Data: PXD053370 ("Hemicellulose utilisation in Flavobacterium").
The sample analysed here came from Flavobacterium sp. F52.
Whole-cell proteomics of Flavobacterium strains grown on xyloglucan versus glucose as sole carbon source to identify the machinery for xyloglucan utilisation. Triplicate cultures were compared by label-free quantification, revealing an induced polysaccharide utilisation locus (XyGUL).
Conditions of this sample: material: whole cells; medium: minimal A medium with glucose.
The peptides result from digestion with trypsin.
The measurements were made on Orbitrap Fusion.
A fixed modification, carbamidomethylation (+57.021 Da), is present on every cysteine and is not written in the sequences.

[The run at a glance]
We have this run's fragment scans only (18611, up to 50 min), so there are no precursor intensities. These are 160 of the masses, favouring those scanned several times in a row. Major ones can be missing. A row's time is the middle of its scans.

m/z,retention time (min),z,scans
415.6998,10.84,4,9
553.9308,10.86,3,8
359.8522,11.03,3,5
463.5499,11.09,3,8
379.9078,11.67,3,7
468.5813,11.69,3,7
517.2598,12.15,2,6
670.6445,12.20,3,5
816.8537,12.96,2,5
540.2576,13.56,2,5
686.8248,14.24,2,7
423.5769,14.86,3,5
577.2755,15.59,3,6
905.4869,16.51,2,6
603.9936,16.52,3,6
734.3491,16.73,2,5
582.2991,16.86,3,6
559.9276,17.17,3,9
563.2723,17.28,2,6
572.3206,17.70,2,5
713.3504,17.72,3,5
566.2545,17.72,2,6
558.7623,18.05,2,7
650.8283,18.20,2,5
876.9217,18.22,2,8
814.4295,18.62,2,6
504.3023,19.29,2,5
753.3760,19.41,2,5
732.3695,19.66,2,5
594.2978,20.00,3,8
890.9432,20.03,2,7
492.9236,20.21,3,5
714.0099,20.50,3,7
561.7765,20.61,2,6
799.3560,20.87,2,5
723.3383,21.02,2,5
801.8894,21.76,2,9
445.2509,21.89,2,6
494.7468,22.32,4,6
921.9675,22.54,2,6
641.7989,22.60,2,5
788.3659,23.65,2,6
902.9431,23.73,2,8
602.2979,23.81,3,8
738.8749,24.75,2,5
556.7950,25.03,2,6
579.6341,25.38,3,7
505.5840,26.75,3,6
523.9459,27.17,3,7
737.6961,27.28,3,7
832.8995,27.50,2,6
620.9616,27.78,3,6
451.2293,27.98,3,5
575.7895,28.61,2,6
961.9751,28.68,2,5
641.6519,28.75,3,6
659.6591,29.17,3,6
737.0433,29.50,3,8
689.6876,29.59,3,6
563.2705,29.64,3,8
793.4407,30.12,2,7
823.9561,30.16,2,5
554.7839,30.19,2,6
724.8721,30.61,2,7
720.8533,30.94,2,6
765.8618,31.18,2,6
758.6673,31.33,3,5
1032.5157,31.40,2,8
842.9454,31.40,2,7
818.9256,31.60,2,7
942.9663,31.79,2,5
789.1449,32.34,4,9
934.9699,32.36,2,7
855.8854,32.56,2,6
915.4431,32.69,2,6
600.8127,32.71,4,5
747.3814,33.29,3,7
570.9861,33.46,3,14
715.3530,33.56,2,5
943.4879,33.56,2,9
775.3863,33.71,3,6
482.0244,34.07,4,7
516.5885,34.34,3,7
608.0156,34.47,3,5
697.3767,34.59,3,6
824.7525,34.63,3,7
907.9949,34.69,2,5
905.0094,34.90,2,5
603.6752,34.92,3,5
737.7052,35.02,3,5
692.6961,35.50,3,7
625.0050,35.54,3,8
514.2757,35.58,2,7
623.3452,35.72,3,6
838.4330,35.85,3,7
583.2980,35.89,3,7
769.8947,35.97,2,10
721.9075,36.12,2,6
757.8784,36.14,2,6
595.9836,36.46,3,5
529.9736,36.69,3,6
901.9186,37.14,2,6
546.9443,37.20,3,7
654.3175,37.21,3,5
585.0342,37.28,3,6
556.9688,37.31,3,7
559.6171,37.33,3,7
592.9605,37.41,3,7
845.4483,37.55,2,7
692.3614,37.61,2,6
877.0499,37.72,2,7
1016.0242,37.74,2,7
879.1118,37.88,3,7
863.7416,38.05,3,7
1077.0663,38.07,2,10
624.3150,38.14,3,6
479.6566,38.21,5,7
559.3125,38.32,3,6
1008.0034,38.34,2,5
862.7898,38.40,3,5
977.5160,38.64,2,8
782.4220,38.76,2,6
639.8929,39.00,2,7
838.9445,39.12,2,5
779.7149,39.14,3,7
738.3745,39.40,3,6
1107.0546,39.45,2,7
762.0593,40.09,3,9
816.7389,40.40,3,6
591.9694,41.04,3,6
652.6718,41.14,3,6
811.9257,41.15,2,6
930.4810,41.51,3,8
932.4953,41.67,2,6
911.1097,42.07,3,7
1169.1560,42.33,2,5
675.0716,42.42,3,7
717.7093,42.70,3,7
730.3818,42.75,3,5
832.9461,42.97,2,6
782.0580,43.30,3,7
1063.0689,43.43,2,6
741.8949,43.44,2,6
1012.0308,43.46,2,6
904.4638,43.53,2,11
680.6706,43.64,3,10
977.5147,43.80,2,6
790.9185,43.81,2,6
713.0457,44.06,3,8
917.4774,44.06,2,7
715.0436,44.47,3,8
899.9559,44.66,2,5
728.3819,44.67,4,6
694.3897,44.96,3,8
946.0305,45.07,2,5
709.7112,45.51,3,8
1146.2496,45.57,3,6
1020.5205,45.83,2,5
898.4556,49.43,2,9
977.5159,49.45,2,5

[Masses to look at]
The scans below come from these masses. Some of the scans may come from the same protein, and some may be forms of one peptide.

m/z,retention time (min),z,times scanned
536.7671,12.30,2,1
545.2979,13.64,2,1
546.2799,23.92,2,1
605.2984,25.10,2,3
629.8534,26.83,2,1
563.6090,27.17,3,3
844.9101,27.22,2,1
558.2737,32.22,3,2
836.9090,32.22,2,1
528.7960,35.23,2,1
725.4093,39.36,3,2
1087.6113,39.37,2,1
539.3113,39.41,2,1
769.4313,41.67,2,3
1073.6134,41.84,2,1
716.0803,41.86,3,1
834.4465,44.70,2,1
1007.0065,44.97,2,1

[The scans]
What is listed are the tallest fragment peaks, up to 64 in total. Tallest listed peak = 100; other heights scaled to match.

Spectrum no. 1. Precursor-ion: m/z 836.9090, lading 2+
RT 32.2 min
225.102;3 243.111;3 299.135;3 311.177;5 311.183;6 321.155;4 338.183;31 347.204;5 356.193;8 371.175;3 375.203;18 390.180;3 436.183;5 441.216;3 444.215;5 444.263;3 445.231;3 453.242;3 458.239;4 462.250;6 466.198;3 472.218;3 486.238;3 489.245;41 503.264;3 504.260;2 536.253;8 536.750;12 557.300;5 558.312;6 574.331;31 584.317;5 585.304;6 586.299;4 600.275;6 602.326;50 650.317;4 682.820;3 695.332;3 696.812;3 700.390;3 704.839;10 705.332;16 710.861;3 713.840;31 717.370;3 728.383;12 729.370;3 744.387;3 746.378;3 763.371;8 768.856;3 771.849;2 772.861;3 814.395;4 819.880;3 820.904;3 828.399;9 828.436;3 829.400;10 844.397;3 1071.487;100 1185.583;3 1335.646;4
ID: FVQNIPMDKFDYR, 0.99
Source protein: DinB superfamily protein (BB050_03718, A0AAC9D381, Flavobacterium anhuiense)
Peak labels:
321.16 y(2)-NH3
338.18 y(2)
347.20 a(3)
356.19 QNI internal
375.20 b(3)
436.18 y(3)-NH3
453.24 QNIP internal
472.22 b(4)-NH3
489.25 b(4)
536.25 y(8)^2+
574.33 a(5)
584.32 b(5)-H2O
585.30 b(5)-NH3
600.28 y(4)
602.33 b(5)
704.84 y(11)-H2O^2+
705.33 y(11)-NH3^2+
713.84 y(11)^2+
728.38 y(5)
763.37 y(12)^2+
828.40 p-NH3^2+
1071.49 y(8)
1335.65 b(11)

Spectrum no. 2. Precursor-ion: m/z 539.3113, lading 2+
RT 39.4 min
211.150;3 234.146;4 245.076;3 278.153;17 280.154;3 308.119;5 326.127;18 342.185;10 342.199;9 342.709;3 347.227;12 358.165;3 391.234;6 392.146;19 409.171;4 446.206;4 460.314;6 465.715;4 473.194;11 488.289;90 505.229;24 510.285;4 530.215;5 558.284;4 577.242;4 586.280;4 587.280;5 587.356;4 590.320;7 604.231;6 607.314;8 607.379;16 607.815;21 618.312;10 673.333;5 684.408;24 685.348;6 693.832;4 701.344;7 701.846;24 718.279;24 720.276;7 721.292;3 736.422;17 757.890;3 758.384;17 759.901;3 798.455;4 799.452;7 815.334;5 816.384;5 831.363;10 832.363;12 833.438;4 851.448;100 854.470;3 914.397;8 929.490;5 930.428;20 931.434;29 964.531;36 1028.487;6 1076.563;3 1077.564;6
ID: LLDEFILSK, 0.99
Source protein: 3-oxoacyl-(Acyl carrier protein) synthase III (NU08_0697, A0A444W1Z9, Flavobacterium anhuiense)
Peak labels:
234.15 y(2)
342.20 b(3)
347.23 y(3)
392.15 DEF internal
460.31 y(4)
505.23 LDEF internal
590.32 a(5)
607.38 y(5)
618.31 b(5)
736.42 y(6)
833.44 y(7)-H2O
851.45 y(7)
964.53 y(8)
Likely also present: VIGMHFMNPVPIMK, charge 3, m/z 538.61; its peaks: y(2) 278.15, y(3) 391.23, y(4) 488.29, y(5) 587.36, y(6) 684.41, b(6) 685.35, y(7) 798.46, b(7) 816.38, y(8) 929.49, b(8) 930.43, y(9) 1076.56

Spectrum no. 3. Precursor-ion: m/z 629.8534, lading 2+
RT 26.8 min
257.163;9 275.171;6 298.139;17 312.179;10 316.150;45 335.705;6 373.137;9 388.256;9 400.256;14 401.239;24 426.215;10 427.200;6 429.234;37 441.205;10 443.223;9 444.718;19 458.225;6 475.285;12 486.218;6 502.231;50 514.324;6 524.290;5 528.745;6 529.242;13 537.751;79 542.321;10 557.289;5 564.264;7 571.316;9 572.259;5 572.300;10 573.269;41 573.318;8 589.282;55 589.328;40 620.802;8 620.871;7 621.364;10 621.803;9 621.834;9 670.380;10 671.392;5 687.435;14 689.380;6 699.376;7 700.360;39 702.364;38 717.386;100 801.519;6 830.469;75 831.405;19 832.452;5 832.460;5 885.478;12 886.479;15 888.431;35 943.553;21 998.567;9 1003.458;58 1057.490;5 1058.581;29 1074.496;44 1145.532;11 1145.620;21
ID: LSDLIQNSIQK, 0.99
Source protein: Putative signal-transduction protein containing cAMP-binding and CBS domain-containing protein (NU08_2237, A0A444VYF7, Flavobacterium anhuiense)
Peak labels:
257.16 y(2)-H2O
275.17 y(2)
298.14 b(3)-H2O
316.15 b(3)
388.26 y(3)
401.24 a(4)
429.23 b(4)
443.22 IQNS internal
475.29 y(4)
514.32 a(5)
542.32 b(5)
571.32 y(5)-H2O
572.30 y(5)-NH3
573.32 y(10)^2+
589.33 y(5)
670.38 b(6)
699.38 y(6)-H2O
700.36 y(6)-NH3
717.39 y(6)
830.47 y(7)
943.55 y(8)
1058.58 y(9)
1145.62 y(10)

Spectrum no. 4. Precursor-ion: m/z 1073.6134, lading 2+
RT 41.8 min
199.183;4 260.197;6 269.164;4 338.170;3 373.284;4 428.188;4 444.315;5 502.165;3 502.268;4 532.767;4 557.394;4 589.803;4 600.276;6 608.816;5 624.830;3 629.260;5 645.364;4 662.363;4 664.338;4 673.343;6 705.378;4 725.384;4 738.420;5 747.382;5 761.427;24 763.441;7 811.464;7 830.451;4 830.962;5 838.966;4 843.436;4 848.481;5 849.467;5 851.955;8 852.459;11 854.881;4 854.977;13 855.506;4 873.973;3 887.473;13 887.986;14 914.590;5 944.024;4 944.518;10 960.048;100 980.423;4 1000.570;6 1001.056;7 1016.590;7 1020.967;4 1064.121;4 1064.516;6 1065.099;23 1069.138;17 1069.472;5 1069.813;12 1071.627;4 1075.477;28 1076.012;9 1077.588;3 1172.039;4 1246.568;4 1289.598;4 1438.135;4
ID: NIPISHVSNIASEINLAIIK, 0.99
Source protein: Putative signal-transduction protein containing cAMP-binding and CBS domain-containing protein (NU08_2237, A0A444VYF7, Flavobacterium anhuiense)
Peak labels:
260.20 y(2)
373.28 y(3)
444.32 y(4)
557.39 y(5)
608.82 b(12)-NH3^2+
662.36 b(6)
673.34 b(13)-NH3^2+
761.43 b(7)
811.46 y(15)^2+
830.45 b(8)-H2O
843.44 b(16)-NH3^2+
851.96 b(16)^2+
852.46 b(16)^2+ isotope
854.98 y(16)^2+
887.47 b(17)^2+
944.02 b(18)^2+
960.05 y(18)^2+
1000.57 b(19)^2+
1016.59 y(19)^2+
1065.10 p-NH3^2+
1071.63 y(10)

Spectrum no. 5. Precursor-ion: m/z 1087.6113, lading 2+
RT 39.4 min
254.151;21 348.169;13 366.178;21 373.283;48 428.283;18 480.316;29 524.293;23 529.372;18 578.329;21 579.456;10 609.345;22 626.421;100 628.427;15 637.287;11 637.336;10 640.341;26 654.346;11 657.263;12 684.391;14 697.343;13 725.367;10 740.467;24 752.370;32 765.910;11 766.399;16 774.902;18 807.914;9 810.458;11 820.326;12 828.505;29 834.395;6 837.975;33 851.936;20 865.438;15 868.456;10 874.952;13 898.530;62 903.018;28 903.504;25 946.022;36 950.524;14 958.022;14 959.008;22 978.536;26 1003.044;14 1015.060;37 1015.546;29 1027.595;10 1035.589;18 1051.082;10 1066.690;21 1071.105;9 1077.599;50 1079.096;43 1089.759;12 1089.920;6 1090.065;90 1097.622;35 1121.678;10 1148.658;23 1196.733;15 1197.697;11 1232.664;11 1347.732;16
ID: GIISEHDLIVAQASNPGVLIK, 0.99
Source protein: Putative signal-transduction protein containing cAMP-binding and CBS domain-containing protein (NU08_2237, A0A444VYF7, Flavobacterium anhuiense)
Peak labels:
254.15 PGV internal
366.18 HDL internal
373.28 y(3)
480.32 PGVLI internal
529.37 y(5)
626.42 y(6)
637.34 b(6)
740.47 y(7)
752.37 b(7)
765.91 b(15)-H2O^2+
766.40 b(15)-NH3^2+
774.90 b(15)^2+
810.46 y(8)-NH3
837.98 y(16)^2+
851.94 b(17)^2+
865.44 b(8)
898.53 y(9)
946.02 y(18)^2+
958.02 b(19)^2+
978.54 b(9)
1077.60 b(10)
1079.10 p-NH3^2+
1097.62 y(11)
1347.73 b(13)

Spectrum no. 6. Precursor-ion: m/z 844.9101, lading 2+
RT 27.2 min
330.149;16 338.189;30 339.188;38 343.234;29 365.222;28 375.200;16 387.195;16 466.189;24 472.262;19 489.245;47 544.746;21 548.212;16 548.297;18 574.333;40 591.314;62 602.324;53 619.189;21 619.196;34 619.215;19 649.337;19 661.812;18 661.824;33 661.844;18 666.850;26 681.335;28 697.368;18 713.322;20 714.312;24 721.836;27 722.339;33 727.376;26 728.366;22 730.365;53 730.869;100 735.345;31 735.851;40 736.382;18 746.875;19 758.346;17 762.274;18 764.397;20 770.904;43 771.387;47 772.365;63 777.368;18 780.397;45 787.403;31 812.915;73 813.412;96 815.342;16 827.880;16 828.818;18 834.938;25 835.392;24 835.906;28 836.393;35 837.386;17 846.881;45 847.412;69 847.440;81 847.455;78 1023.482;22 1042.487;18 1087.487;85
Compared with scan 1, the neutral mass is about 16.00 Da heavier. Shared peaks include that scan's b(3), b(4), b(5), y(2) and y(5). Moved by the same mass, divided by the ion's charge: that scan's y(8) to 1087.49, y(11)^2+ to 721.84, y(12)^2+ to 771.39.
ID: FVQNIPM[Oxidation]DKFDYR, 0.99
Source protein: DinB superfamily protein (BB050_03718, A0AAC9D381, Flavobacterium anhuiense)
Peak labels:
338.19 y(2)
375.20 b(3)
489.25 b(4)
574.33 a(5)
602.32 b(5)
713.32 y(11)-NH3^2+
721.84 y(11)^2+
722.34 y(11)^2+ isotope
728.37 y(5)
771.39 y(12)^2+
835.91 p-H2O^2+
836.39 p-NH3^2+
1023.48 y(8)-CH4SO
1087.49 y(8)

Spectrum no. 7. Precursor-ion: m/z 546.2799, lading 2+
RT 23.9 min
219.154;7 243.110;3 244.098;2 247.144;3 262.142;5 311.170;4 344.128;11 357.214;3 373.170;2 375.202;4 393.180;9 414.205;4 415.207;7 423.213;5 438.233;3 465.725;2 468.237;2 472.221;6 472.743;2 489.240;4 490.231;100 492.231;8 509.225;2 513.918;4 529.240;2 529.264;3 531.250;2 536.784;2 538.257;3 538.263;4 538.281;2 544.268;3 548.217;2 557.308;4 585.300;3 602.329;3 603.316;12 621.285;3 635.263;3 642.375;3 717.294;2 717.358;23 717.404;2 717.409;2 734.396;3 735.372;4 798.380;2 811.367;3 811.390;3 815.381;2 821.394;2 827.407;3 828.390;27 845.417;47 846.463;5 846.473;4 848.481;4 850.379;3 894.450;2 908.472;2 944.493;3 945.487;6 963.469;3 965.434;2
Compared with scan 1, the neutral mass is about 581.26 Da lighter. Recurring here: that scan's b(3), b(4) and b(5). Moved by the same mass, divided by the ion's charge: scan 1's y(8) to 490.23 (y(4) here), y(11)^2+ to 423.21 (y(7)^2+ here), y(12)^2+ to 472.74 (y(8)^2+ here).
ID: FVQNIPMDK, 0.99
Source protein: DinB superfamily protein (BB050_03718, A0AAC9D381, Flavobacterium anhuiense)
Peak labels:
243.11 QN internal
247.14 b(2)
262.14 y(2)
344.13 PMD internal
375.20 b(3)
393.18 y(3)
414.21 y(7)-H2O^2+
423.21 y(7)^2+
472.22 b(4)-NH3
472.74 y(8)^2+
489.24 b(4)
490.23 y(4)
585.30 b(5)-NH3
602.33 b(5)
603.32 y(5)
717.36 y(6)
827.41 y(7)-H2O
828.39 y(7)-NH3
845.42 y(7)
944.49 y(8)

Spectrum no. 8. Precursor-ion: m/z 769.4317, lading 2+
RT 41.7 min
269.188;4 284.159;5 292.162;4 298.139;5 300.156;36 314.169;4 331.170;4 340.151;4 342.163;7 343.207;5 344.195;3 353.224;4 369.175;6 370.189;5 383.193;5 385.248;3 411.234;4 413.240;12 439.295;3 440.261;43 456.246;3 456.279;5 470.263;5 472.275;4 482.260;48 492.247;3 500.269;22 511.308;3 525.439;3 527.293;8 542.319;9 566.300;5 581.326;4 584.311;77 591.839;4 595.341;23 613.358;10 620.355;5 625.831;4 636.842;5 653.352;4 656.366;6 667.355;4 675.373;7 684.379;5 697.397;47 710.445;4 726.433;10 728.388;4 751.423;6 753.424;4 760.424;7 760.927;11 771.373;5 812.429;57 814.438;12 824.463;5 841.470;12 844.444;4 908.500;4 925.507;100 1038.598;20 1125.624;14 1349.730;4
ID: AVELSILDLGSPPAR, 0.99
Source protein: Putative signal-transduction protein containing cAMP-binding and CBS domain-containing protein (NU08_2237, A0A444VYF7, Flavobacterium anhuiense)
Peak labels:
300.16 b(3)
343.21 y(3)
413.24 b(4)
440.26 y(4)
472.28 a(5)
482.26 b(5)-H2O
500.27 b(5)
527.29 y(5)
566.30 y(6)-H2O
584.31 y(6)
595.34 b(6)-H2O
613.36 b(6)
675.37 y(13)-H2O^2+
684.38 y(13)^2+
697.40 y(7)
726.43 b(7)
760.42 p-H2O^2+
760.93 p-NH3^2+
812.43 y(8)
841.47 b(8)
925.51 y(9)
1038.60 y(10)
1125.62 y(11)
1349.73 y(13)-H2O

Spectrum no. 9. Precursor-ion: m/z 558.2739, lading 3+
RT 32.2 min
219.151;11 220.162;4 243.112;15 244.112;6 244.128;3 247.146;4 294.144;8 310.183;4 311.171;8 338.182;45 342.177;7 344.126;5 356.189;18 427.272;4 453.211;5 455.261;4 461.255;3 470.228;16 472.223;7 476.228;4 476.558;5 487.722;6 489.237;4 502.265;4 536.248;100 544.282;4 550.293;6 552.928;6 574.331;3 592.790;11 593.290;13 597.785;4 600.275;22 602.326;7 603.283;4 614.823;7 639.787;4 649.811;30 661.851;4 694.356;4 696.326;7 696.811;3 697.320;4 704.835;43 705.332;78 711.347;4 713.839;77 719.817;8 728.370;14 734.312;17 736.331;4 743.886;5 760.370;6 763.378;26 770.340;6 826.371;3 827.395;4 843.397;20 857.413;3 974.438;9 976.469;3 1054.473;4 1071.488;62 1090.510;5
The same neutral mass as scan 1, in a different charge state and at about the same time. Shared peaks include that scan's b(5), y(2), y(4), y(5), y(8), y(8)^2+, y(11)^2+ and y(12)^2+.
ID: FVQNIPMDKFDYR, 0.99
Source protein: DinB superfamily protein (BB050_03718, A0AAC9D381, Flavobacterium anhuiense)
Peak labels:
219.15 a(2)
244.13 DK internal
247.15 b(2)
338.18 y(2)
342.18 VQN internal
344.13 PMD internal
356.19 QNI internal
453.21 y(3)
455.26 VQNI internal
472.22 b(4)-NH3
476.23 y(11)^3+
476.56 y(11)^3+ isotope
487.72 y(7)^2+
536.25 y(8)^2+
574.33 a(5)
592.79 y(9)^2+
593.29 y(9)^2+ isotope
600.28 y(4)
602.33 b(5)
649.81 y(10)^2+
704.84 y(11)-H2O^2+
705.33 y(11)-NH3^2+
711.35 y(5)-NH3
713.84 y(11)^2+
728.37 y(5)
734.31 PMDKFD internal
763.38 y(12)^2+
826.37 y(6)-NH3
843.40 y(6)
974.44 y(7)
1071.49 y(8)

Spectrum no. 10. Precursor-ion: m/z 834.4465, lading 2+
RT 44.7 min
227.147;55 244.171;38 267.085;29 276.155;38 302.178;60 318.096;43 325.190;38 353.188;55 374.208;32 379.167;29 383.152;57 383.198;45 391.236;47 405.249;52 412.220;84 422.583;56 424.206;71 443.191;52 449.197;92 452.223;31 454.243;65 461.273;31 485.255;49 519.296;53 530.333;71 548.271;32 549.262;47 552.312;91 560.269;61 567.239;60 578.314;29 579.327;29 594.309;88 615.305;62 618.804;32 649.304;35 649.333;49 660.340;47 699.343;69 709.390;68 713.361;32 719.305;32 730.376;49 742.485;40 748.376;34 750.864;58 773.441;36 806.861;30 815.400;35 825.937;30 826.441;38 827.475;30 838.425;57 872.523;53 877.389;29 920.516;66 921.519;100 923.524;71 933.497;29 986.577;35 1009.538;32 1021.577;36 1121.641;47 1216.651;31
ID: VATFETVFLVVADEK, 0.90
Source protein: Agmatine deiminase (NU08_1985, A0A444VZX3, Flavobacterium anhuiense)
Peak labels:
276.16 y(2)
548.27 b(5)
552.31 y(10)-NH3^2+
730.38 b(7)-H2O
748.38 b(7)
773.44 y(7)
825.94 p-NH3^2+
826.44 p-NH3^2+ isotope
920.52 y(8)

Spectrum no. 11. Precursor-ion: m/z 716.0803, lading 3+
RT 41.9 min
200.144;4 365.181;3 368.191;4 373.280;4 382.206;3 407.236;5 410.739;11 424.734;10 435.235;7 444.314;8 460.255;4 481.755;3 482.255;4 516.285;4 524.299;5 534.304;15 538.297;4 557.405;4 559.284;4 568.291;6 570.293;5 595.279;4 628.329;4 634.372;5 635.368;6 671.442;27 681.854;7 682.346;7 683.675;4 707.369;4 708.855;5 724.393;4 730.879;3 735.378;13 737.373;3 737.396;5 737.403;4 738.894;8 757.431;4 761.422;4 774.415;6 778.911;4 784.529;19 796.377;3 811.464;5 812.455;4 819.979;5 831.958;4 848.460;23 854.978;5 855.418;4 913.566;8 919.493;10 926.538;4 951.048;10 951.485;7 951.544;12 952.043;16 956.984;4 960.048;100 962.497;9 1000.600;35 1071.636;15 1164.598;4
Same neutral mass as scan 4, in a different charge state and at about the same time. The peaks in common include that scan's b(7), y(3), y(4), y(5), y(10), y(15)^2+, y(16)^2+ and y(18)^2+.
ID: NIPISHVSNIASEINLAIIK, 0.99
Source protein: Putative signal-transduction protein containing cAMP-binding and CBS domain-containing protein (NU08_2237, A0A444VYF7, Flavobacterium anhuiense)
Peak labels:
373.28 y(3)
424.73 b(8)^2+
435.24 PISH internal
444.31 y(4)
481.76 b(9)^2+
534.30 PISHV internal
538.30 b(10)^2+
557.41 y(5)
671.44 y(6)
681.85 b(13)^2+
761.42 b(7)
784.53 y(7)
811.46 y(15)^2+
848.46 b(8)
854.98 y(16)^2+
913.57 y(8)
951.05 y(18)-H2O^2+
951.54 y(18)-NH3^2+
952.04 y(18)-NH3^2+ isotope
960.05 y(18)^2+
962.50 b(9)
1000.60 y(9)
1071.64 y(10)

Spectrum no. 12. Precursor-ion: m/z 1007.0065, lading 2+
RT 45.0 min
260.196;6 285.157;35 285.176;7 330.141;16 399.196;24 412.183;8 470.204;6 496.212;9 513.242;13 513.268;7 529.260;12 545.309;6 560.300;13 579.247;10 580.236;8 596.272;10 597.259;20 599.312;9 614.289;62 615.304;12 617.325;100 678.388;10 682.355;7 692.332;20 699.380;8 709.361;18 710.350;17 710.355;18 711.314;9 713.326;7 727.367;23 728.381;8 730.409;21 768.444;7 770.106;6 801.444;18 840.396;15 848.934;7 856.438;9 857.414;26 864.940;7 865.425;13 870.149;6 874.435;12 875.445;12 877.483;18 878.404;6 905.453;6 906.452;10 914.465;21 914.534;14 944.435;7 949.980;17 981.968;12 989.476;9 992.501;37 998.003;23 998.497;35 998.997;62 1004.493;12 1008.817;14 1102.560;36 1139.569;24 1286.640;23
ID: NAVNNTLFFDFLGNDALK, 0.99
Source protein: Putative signal-transduction protein containing cAMP-binding and CBS domain-containing protein (NU08_2237, A0A444VYF7, Flavobacterium anhuiense)
Peak labels:
260.20 y(2)
285.16 b(3)
330.14 NNT internal
399.20 b(4)
496.21 b(5)-NH3
513.24 b(5)
560.30 y(5)
596.27 b(6)-H2O
597.26 b(6)-NH3
599.31 y(6)-H2O
614.29 b(6)
617.33 y(6)
699.38 a(7)
709.36 b(7)-H2O
710.35 b(7)-NH3
727.37 b(7)
730.41 y(7)
856.44 b(8)-H2O
857.41 b(8)-NH3
864.94 y(15)^2+
874.44 b(8)
875.45 b(8) isotope
877.48 y(8)
905.45 y(16)-H2O^2+
914.47 y(16)^2+
949.98 y(17)^2+
992.50 y(9)
998.00 p-H2O^2+
998.50 p-NH3^2+
999.00 p-NH3^2+ isotope
1004.49 b(9)-NH3
1139.57 y(10)
1286.64 y(11)

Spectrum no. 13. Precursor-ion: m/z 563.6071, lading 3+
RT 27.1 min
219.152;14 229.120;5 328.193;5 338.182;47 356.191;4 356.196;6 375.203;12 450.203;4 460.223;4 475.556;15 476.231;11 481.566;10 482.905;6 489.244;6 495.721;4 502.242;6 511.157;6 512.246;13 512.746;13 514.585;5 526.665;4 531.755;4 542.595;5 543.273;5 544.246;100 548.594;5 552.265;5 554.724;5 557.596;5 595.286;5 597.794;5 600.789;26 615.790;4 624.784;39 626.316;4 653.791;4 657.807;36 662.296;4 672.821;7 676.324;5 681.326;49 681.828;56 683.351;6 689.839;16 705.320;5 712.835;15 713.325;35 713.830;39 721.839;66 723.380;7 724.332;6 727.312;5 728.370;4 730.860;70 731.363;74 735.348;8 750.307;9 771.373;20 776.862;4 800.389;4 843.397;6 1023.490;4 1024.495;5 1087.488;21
The same neutral mass as scan 6, at another charge and at about the same time. Shared peaks include scan 6's b(3), b(4), y(2), y(5), y(8), y(11)^2+ and y(12)^2+.
ID: FVQNIPM[Oxidation]DKFDYR, 0.99
Source protein: DinB superfamily protein (BB050_03718, A0AAC9D381, Flavobacterium anhuiense)
Peak labels:
219.15 a(2)
338.18 y(2)
356.19 QNI internal
375.20 b(3)
489.24 b(4)
495.72 y(7)^2+
512.25 y(8)-CH4SO^2+
512.75 y(8)-CH4SO^2+ isotope
514.59 y(12)^3+
544.25 y(8)^2+
600.79 y(9)^2+
657.81 y(10)^2+
676.32 b(11)^2+
689.84 y(11)-CH4SO^2+
712.84 y(11)-H2O^2+
713.33 y(11)-NH3^2+
713.83 y(11)-NH3^2+ isotope
721.84 y(11)^2+
728.37 y(5)
750.31 PM[Oxidation]DKFD internal
771.37 y(12)^2+
843.40 y(6)
1023.49 y(8)-CH4SO
1024.50 y(8)-CH4SO isotope
1087.49 y(8)

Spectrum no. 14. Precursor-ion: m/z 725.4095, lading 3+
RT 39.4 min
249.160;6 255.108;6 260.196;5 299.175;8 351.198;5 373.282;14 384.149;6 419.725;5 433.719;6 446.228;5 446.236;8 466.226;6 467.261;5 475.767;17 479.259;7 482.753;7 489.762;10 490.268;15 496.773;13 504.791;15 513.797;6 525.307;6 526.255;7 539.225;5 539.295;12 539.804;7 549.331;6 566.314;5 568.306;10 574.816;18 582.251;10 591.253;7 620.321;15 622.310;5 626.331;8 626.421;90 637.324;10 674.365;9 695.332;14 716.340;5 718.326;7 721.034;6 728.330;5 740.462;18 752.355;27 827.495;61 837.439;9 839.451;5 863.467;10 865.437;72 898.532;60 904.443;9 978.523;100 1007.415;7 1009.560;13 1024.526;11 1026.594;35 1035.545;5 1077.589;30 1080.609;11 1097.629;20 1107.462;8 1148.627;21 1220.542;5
The same neutral mass as scan 5, at another charge and at about the same time. The peaks in common include that scan's b(8), b(9), b(10), y(3), y(6), y(7), y(9) and y(11).
ID: GIISEHDLIVAQASNPGVLIK, 0.99
Source protein: Putative signal-transduction protein containing cAMP-binding and CBS domain-containing protein (NU08_2237, A0A444VYF7, Flavobacterium anhuiense)
Peak labels:
260.20 y(2)
373.28 y(3)
479.26 HDLI internal
489.76 b(9)^2+
504.79 y(10)-H2O^2+
513.80 y(10)^2+
539.30 b(10)^2+
574.82 b(11)^2+
626.42 y(6)
637.32 b(6)
674.37 b(13)^2+
740.46 y(7)
752.36 b(7)
827.50 y(8)
837.44 a(8)
865.44 b(8)
898.53 y(9)
978.52 b(9)
1009.56 y(10)-NH3
1026.59 y(10)
1077.59 b(10)
1080.61 y(11)-NH3
1097.63 y(11)
1148.63 b(11)

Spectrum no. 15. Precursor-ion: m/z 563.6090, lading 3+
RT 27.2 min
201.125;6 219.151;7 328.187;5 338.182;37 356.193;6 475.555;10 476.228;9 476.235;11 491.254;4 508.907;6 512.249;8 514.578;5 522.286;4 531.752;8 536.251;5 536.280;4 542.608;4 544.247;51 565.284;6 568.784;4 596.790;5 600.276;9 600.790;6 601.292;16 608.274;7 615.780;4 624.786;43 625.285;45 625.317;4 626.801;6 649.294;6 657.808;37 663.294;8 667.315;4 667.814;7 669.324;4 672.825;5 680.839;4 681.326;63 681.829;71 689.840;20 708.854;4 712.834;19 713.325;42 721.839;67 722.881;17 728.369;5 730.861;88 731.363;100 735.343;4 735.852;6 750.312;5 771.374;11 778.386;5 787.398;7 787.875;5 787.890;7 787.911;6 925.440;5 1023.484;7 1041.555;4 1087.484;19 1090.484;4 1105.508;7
The same neutral mass as scan 6, at another charge and at about the same time. Recurring here: scan 6's y(2), y(5), y(8), y(11)^2+ and y(12)^2+.
ID: FVQNIPM[Oxidation]DKFDYR, 0.99
Source protein: DinB superfamily protein (BB050_03718, A0AAC9D381, Flavobacterium anhuiense)
Peak labels:
219.15 a(2)
338.18 y(2)
356.19 QNI internal
512.25 y(8)-CH4SO^2+
544.25 y(8)^2+
600.28 y(4)
600.79 y(9)^2+
649.29 y(10)-NH3^2+
657.81 y(10)^2+
667.32 b(11)-H2O^2+
667.81 b(11)-H2O^2+ isotope
689.84 y(11)-CH4SO^2+
712.83 y(11)-H2O^2+
713.33 y(11)-NH3^2+
721.84 y(11)^2+
728.37 y(5)
750.31 PM[Oxidation]DKFD internal
771.37 y(12)^2+
1023.48 y(8)-CH4SO
1087.48 y(8)

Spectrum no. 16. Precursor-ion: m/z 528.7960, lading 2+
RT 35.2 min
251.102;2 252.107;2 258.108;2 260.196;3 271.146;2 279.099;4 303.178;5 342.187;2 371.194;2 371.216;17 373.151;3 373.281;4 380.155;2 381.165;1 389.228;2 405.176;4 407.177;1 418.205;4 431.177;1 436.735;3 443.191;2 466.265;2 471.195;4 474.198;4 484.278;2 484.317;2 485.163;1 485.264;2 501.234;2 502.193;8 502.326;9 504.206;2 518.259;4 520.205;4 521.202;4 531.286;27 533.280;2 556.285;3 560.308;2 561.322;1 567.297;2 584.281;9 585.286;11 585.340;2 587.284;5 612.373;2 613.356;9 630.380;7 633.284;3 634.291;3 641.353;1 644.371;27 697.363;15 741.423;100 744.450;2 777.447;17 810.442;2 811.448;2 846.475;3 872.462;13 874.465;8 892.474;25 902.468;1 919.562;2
ID: ALMPLIDGAR, 0.99
Source protein: Putative signal-transduction protein containing cAMP-binding and CBS domain-containing protein (NU08_2237, A0A444VYF7, Flavobacterium anhuiense)
Peak labels:
303.18 y(3)
371.22 y(7)^2+
418.21 y(4)
436.74 y(8)^2+
531.29 y(5)
644.37 y(6)
741.42 y(7)
872.46 y(8)

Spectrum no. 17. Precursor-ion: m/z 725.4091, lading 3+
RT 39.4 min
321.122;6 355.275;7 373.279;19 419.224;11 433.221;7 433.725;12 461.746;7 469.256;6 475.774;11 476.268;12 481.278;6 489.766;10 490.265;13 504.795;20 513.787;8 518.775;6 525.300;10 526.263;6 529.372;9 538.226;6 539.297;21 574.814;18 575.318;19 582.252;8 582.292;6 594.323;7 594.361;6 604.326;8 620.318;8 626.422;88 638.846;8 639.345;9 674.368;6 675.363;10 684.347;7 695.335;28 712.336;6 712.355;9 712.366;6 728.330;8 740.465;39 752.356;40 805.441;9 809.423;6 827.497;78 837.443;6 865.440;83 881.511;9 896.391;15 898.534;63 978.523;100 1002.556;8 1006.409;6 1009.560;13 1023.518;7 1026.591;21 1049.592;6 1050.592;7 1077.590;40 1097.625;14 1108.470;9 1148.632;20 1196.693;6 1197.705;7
Same precursor as scan 14 and at about the same time. Shared peaks include that scan's b(13)^2+, y(3), y(6), y(7), y(8), y(9), y(10) and y(11).
ID: GIISEHDLIVAQASNPGVLIK, 0.99
Source protein: Putative signal-transduction protein containing cAMP-binding and CBS domain-containing protein (NU08_2237, A0A444VYF7, Flavobacterium anhuiense)
Peak labels:
373.28 y(3)
433.22 b(8)^2+
489.77 b(9)^2+
504.80 y(10)-H2O^2+
529.37 y(5)
539.30 b(10)^2+
574.81 b(11)^2+
575.32 b(11)^2+ isotope
626.42 y(6)
638.85 b(12)^2+
639.35 b(12)^2+ isotope
674.37 b(13)^2+
740.47 y(7)
752.36 b(7)
827.50 y(8)
837.44 a(8)
865.44 b(8)
881.51 y(9)-NH3
898.53 y(9)
978.52 b(9)
1002.56 y(19)^2+
1009.56 y(10)-NH3
1026.59 y(10)
1049.59 a(10)
1050.59 y(20)-NH3^2+
1077.59 b(10)
1097.63 y(11)
1148.63 b(11)
1196.69 y(12)
1197.71 y(12) isotope

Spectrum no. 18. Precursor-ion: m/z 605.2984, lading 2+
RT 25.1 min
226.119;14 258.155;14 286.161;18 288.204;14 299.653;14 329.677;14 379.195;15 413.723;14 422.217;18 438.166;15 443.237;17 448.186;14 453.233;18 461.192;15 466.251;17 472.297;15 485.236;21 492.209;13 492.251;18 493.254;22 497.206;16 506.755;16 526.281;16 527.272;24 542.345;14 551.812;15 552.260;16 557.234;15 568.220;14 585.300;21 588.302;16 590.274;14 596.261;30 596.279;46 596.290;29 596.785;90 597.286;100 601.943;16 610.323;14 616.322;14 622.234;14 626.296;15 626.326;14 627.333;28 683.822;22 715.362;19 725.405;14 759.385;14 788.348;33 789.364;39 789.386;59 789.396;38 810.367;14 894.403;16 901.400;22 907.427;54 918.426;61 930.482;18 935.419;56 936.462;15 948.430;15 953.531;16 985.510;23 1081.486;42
ID: KYEGFYFQK, 0.99
Peak labels:
461.19 b(4)-NH3
585.30 y(4)
596.29 p-H2O^2+
596.79 p-NH3^2+
597.29 p-NH3^2+ isotope
788.35 b(6)
789.40 y(6)
901.40 y(7)-NH3
907.43 a(7)
918.43 y(7)
935.42 b(7)
1081.49 y(8)

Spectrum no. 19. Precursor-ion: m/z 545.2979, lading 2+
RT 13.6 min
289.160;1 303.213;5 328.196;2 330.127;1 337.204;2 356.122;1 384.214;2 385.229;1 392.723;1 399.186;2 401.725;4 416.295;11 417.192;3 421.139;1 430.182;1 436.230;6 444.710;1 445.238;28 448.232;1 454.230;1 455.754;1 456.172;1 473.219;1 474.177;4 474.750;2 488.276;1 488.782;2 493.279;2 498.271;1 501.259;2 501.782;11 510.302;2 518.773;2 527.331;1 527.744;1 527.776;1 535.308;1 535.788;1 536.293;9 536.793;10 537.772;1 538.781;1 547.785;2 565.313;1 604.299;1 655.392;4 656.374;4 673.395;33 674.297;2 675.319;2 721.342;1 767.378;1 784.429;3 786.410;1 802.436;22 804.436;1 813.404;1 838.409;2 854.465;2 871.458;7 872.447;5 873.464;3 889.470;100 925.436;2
ID: SLSEEQLKR, 0.99
Source protein: DinB superfamily protein (BB050_03718, A0AAC9D381, Flavobacterium anhuiense)
Peak labels:
303.21 y(2)
328.20 y(5)-H2O^2+
337.20 y(5)^2+
392.72 y(6)-H2O^2+
399.19 b(4)-H2O
401.73 y(6)^2+
416.30 y(3)
417.19 b(4)
436.23 y(7)-H2O^2+
445.24 y(7)^2+
501.78 y(8)^2+
527.33 y(4)-NH3
536.29 p-H2O^2+
536.79 p-H2O^2+ isotope
655.39 y(5)-H2O
656.37 y(5)-NH3
673.40 y(5)
674.30 b(6)
784.43 y(6)-H2O
802.44 y(6)
871.46 y(7)-H2O
872.45 y(7)-NH3
889.47 y(7)

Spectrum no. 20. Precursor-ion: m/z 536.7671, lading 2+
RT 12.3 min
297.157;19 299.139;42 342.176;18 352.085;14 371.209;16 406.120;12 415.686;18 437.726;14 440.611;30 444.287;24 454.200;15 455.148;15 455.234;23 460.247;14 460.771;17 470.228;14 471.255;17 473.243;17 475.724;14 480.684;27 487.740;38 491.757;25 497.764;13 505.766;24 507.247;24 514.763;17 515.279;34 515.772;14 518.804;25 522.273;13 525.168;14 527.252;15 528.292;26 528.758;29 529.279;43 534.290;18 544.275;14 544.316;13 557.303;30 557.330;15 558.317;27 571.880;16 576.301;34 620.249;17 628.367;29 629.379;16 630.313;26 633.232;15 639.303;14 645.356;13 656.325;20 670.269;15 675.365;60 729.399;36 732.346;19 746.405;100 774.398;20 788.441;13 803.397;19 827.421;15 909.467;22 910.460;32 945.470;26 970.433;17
ID: YYAVDKEGK, 0.99
Source protein: 3-oxoacyl-(Acyl carrier protein) synthase III (NU08_0697, A0A444W1Z9, Flavobacterium anhuiense)
Peak labels:
299.14 a(2)
455.23 y(8)^2+
576.30 y(5)
675.37 y(6)
746.41 y(7)
909.47 y(8)

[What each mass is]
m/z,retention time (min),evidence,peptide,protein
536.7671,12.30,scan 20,YYAVDKEGK,3-oxoacyl-(Acyl carrier protein) synthase III (A0A444W1Z9)
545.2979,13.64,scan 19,SLSEEQLKR,DinB superfamily protein (A0AAC9D381)
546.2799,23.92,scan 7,FVQNIPMDK,DinB superfamily protein (A0AAC9D381)
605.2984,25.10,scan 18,KYEGFYFQK,-
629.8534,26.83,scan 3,LSDLIQNSIQK,Putative signal-transduction protein containing cAMP-binding and CBS domain-containing protein (A0A444VYF7)
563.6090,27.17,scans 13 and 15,FVQNIPM[Oxidation]DKFDYR,DinB superfamily protein (A0AAC9D381)
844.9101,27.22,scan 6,FVQNIPM[Oxidation]DKFDYR,DinB superfamily protein (A0AAC9D381)
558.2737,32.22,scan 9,FVQNIPMDKFDYR,DinB superfamily protein (A0AAC9D381)
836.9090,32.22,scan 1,FVQNIPMDKFDYR,DinB superfamily protein (A0AAC9D381)
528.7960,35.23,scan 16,ALMPLIDGAR,Putative signal-transduction protein containing cAMP-binding and CBS domain-containing protein (A0A444VYF7)
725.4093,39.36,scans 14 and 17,GIISEHDLIVAQASNPGVLIK,Putative signal-transduction protein containing cAMP-binding and CBS domain-containing protein (A0A444VYF7)
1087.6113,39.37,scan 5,GIISEHDLIVAQASNPGVLIK,Putative signal-transduction protein containing cAMP-binding and CBS domain-containing protein (A0A444VYF7)
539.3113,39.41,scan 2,LLDEFILSK,3-oxoacyl-(Acyl carrier protein) synthase III (A0A444W1Z9)
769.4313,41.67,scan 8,AVELSILDLGSPPAR,Putative signal-transduction protein containing cAMP-binding and CBS domain-containing protein (A0A444VYF7)
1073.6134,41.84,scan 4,NIPISHVSNIASEINLAIIK,Putative signal-transduction protein containing cAMP-binding and CBS domain-containing protein (A0A444VYF7)
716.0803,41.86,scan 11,NIPISHVSNIASEINLAIIK,Putative signal-transduction protein containing cAMP-binding and CBS domain-containing protein (A0A444VYF7)
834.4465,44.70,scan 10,VATFETVFLVVADEK,Agmatine deiminase (A0A444VZX3)
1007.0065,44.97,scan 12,NAVNNTLFFDFLGNDALK,Putative signal-transduction protein containing cAMP-binding and CBS domain-containing protein (A0A444VYF7)

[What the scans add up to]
- Scans 1, 6, 7, 9, 13, 15 and 19: 3 peptides of DinB superfamily protein (BB050_03718, A0AAC9D381, Flavobacterium anhuiense). These scans cover residues 41-53 and 129-137 of its 171 residues.
- Scans 2 and 20: 2 peptides of 3-oxoacyl-(Acyl carrier protein) synthase III (NU08_0697, A0A444W1Z9, Flavobacterium anhuiense). These scans cover residues 51-59 and 264-272 of its 377 residues.
- Scans 3, 4, 5, 8, 11, 12, 14, 16 and 17: 6 peptides of Putative signal-transduction protein containing cAMP-binding and CBS domain-containing protein (NU08_2237, A0A444VYF7, Flavobacterium anhuiense). These scans cover residues 279-299, 317-347, 349-363, 486-503 and 532-541 of its 638 residues.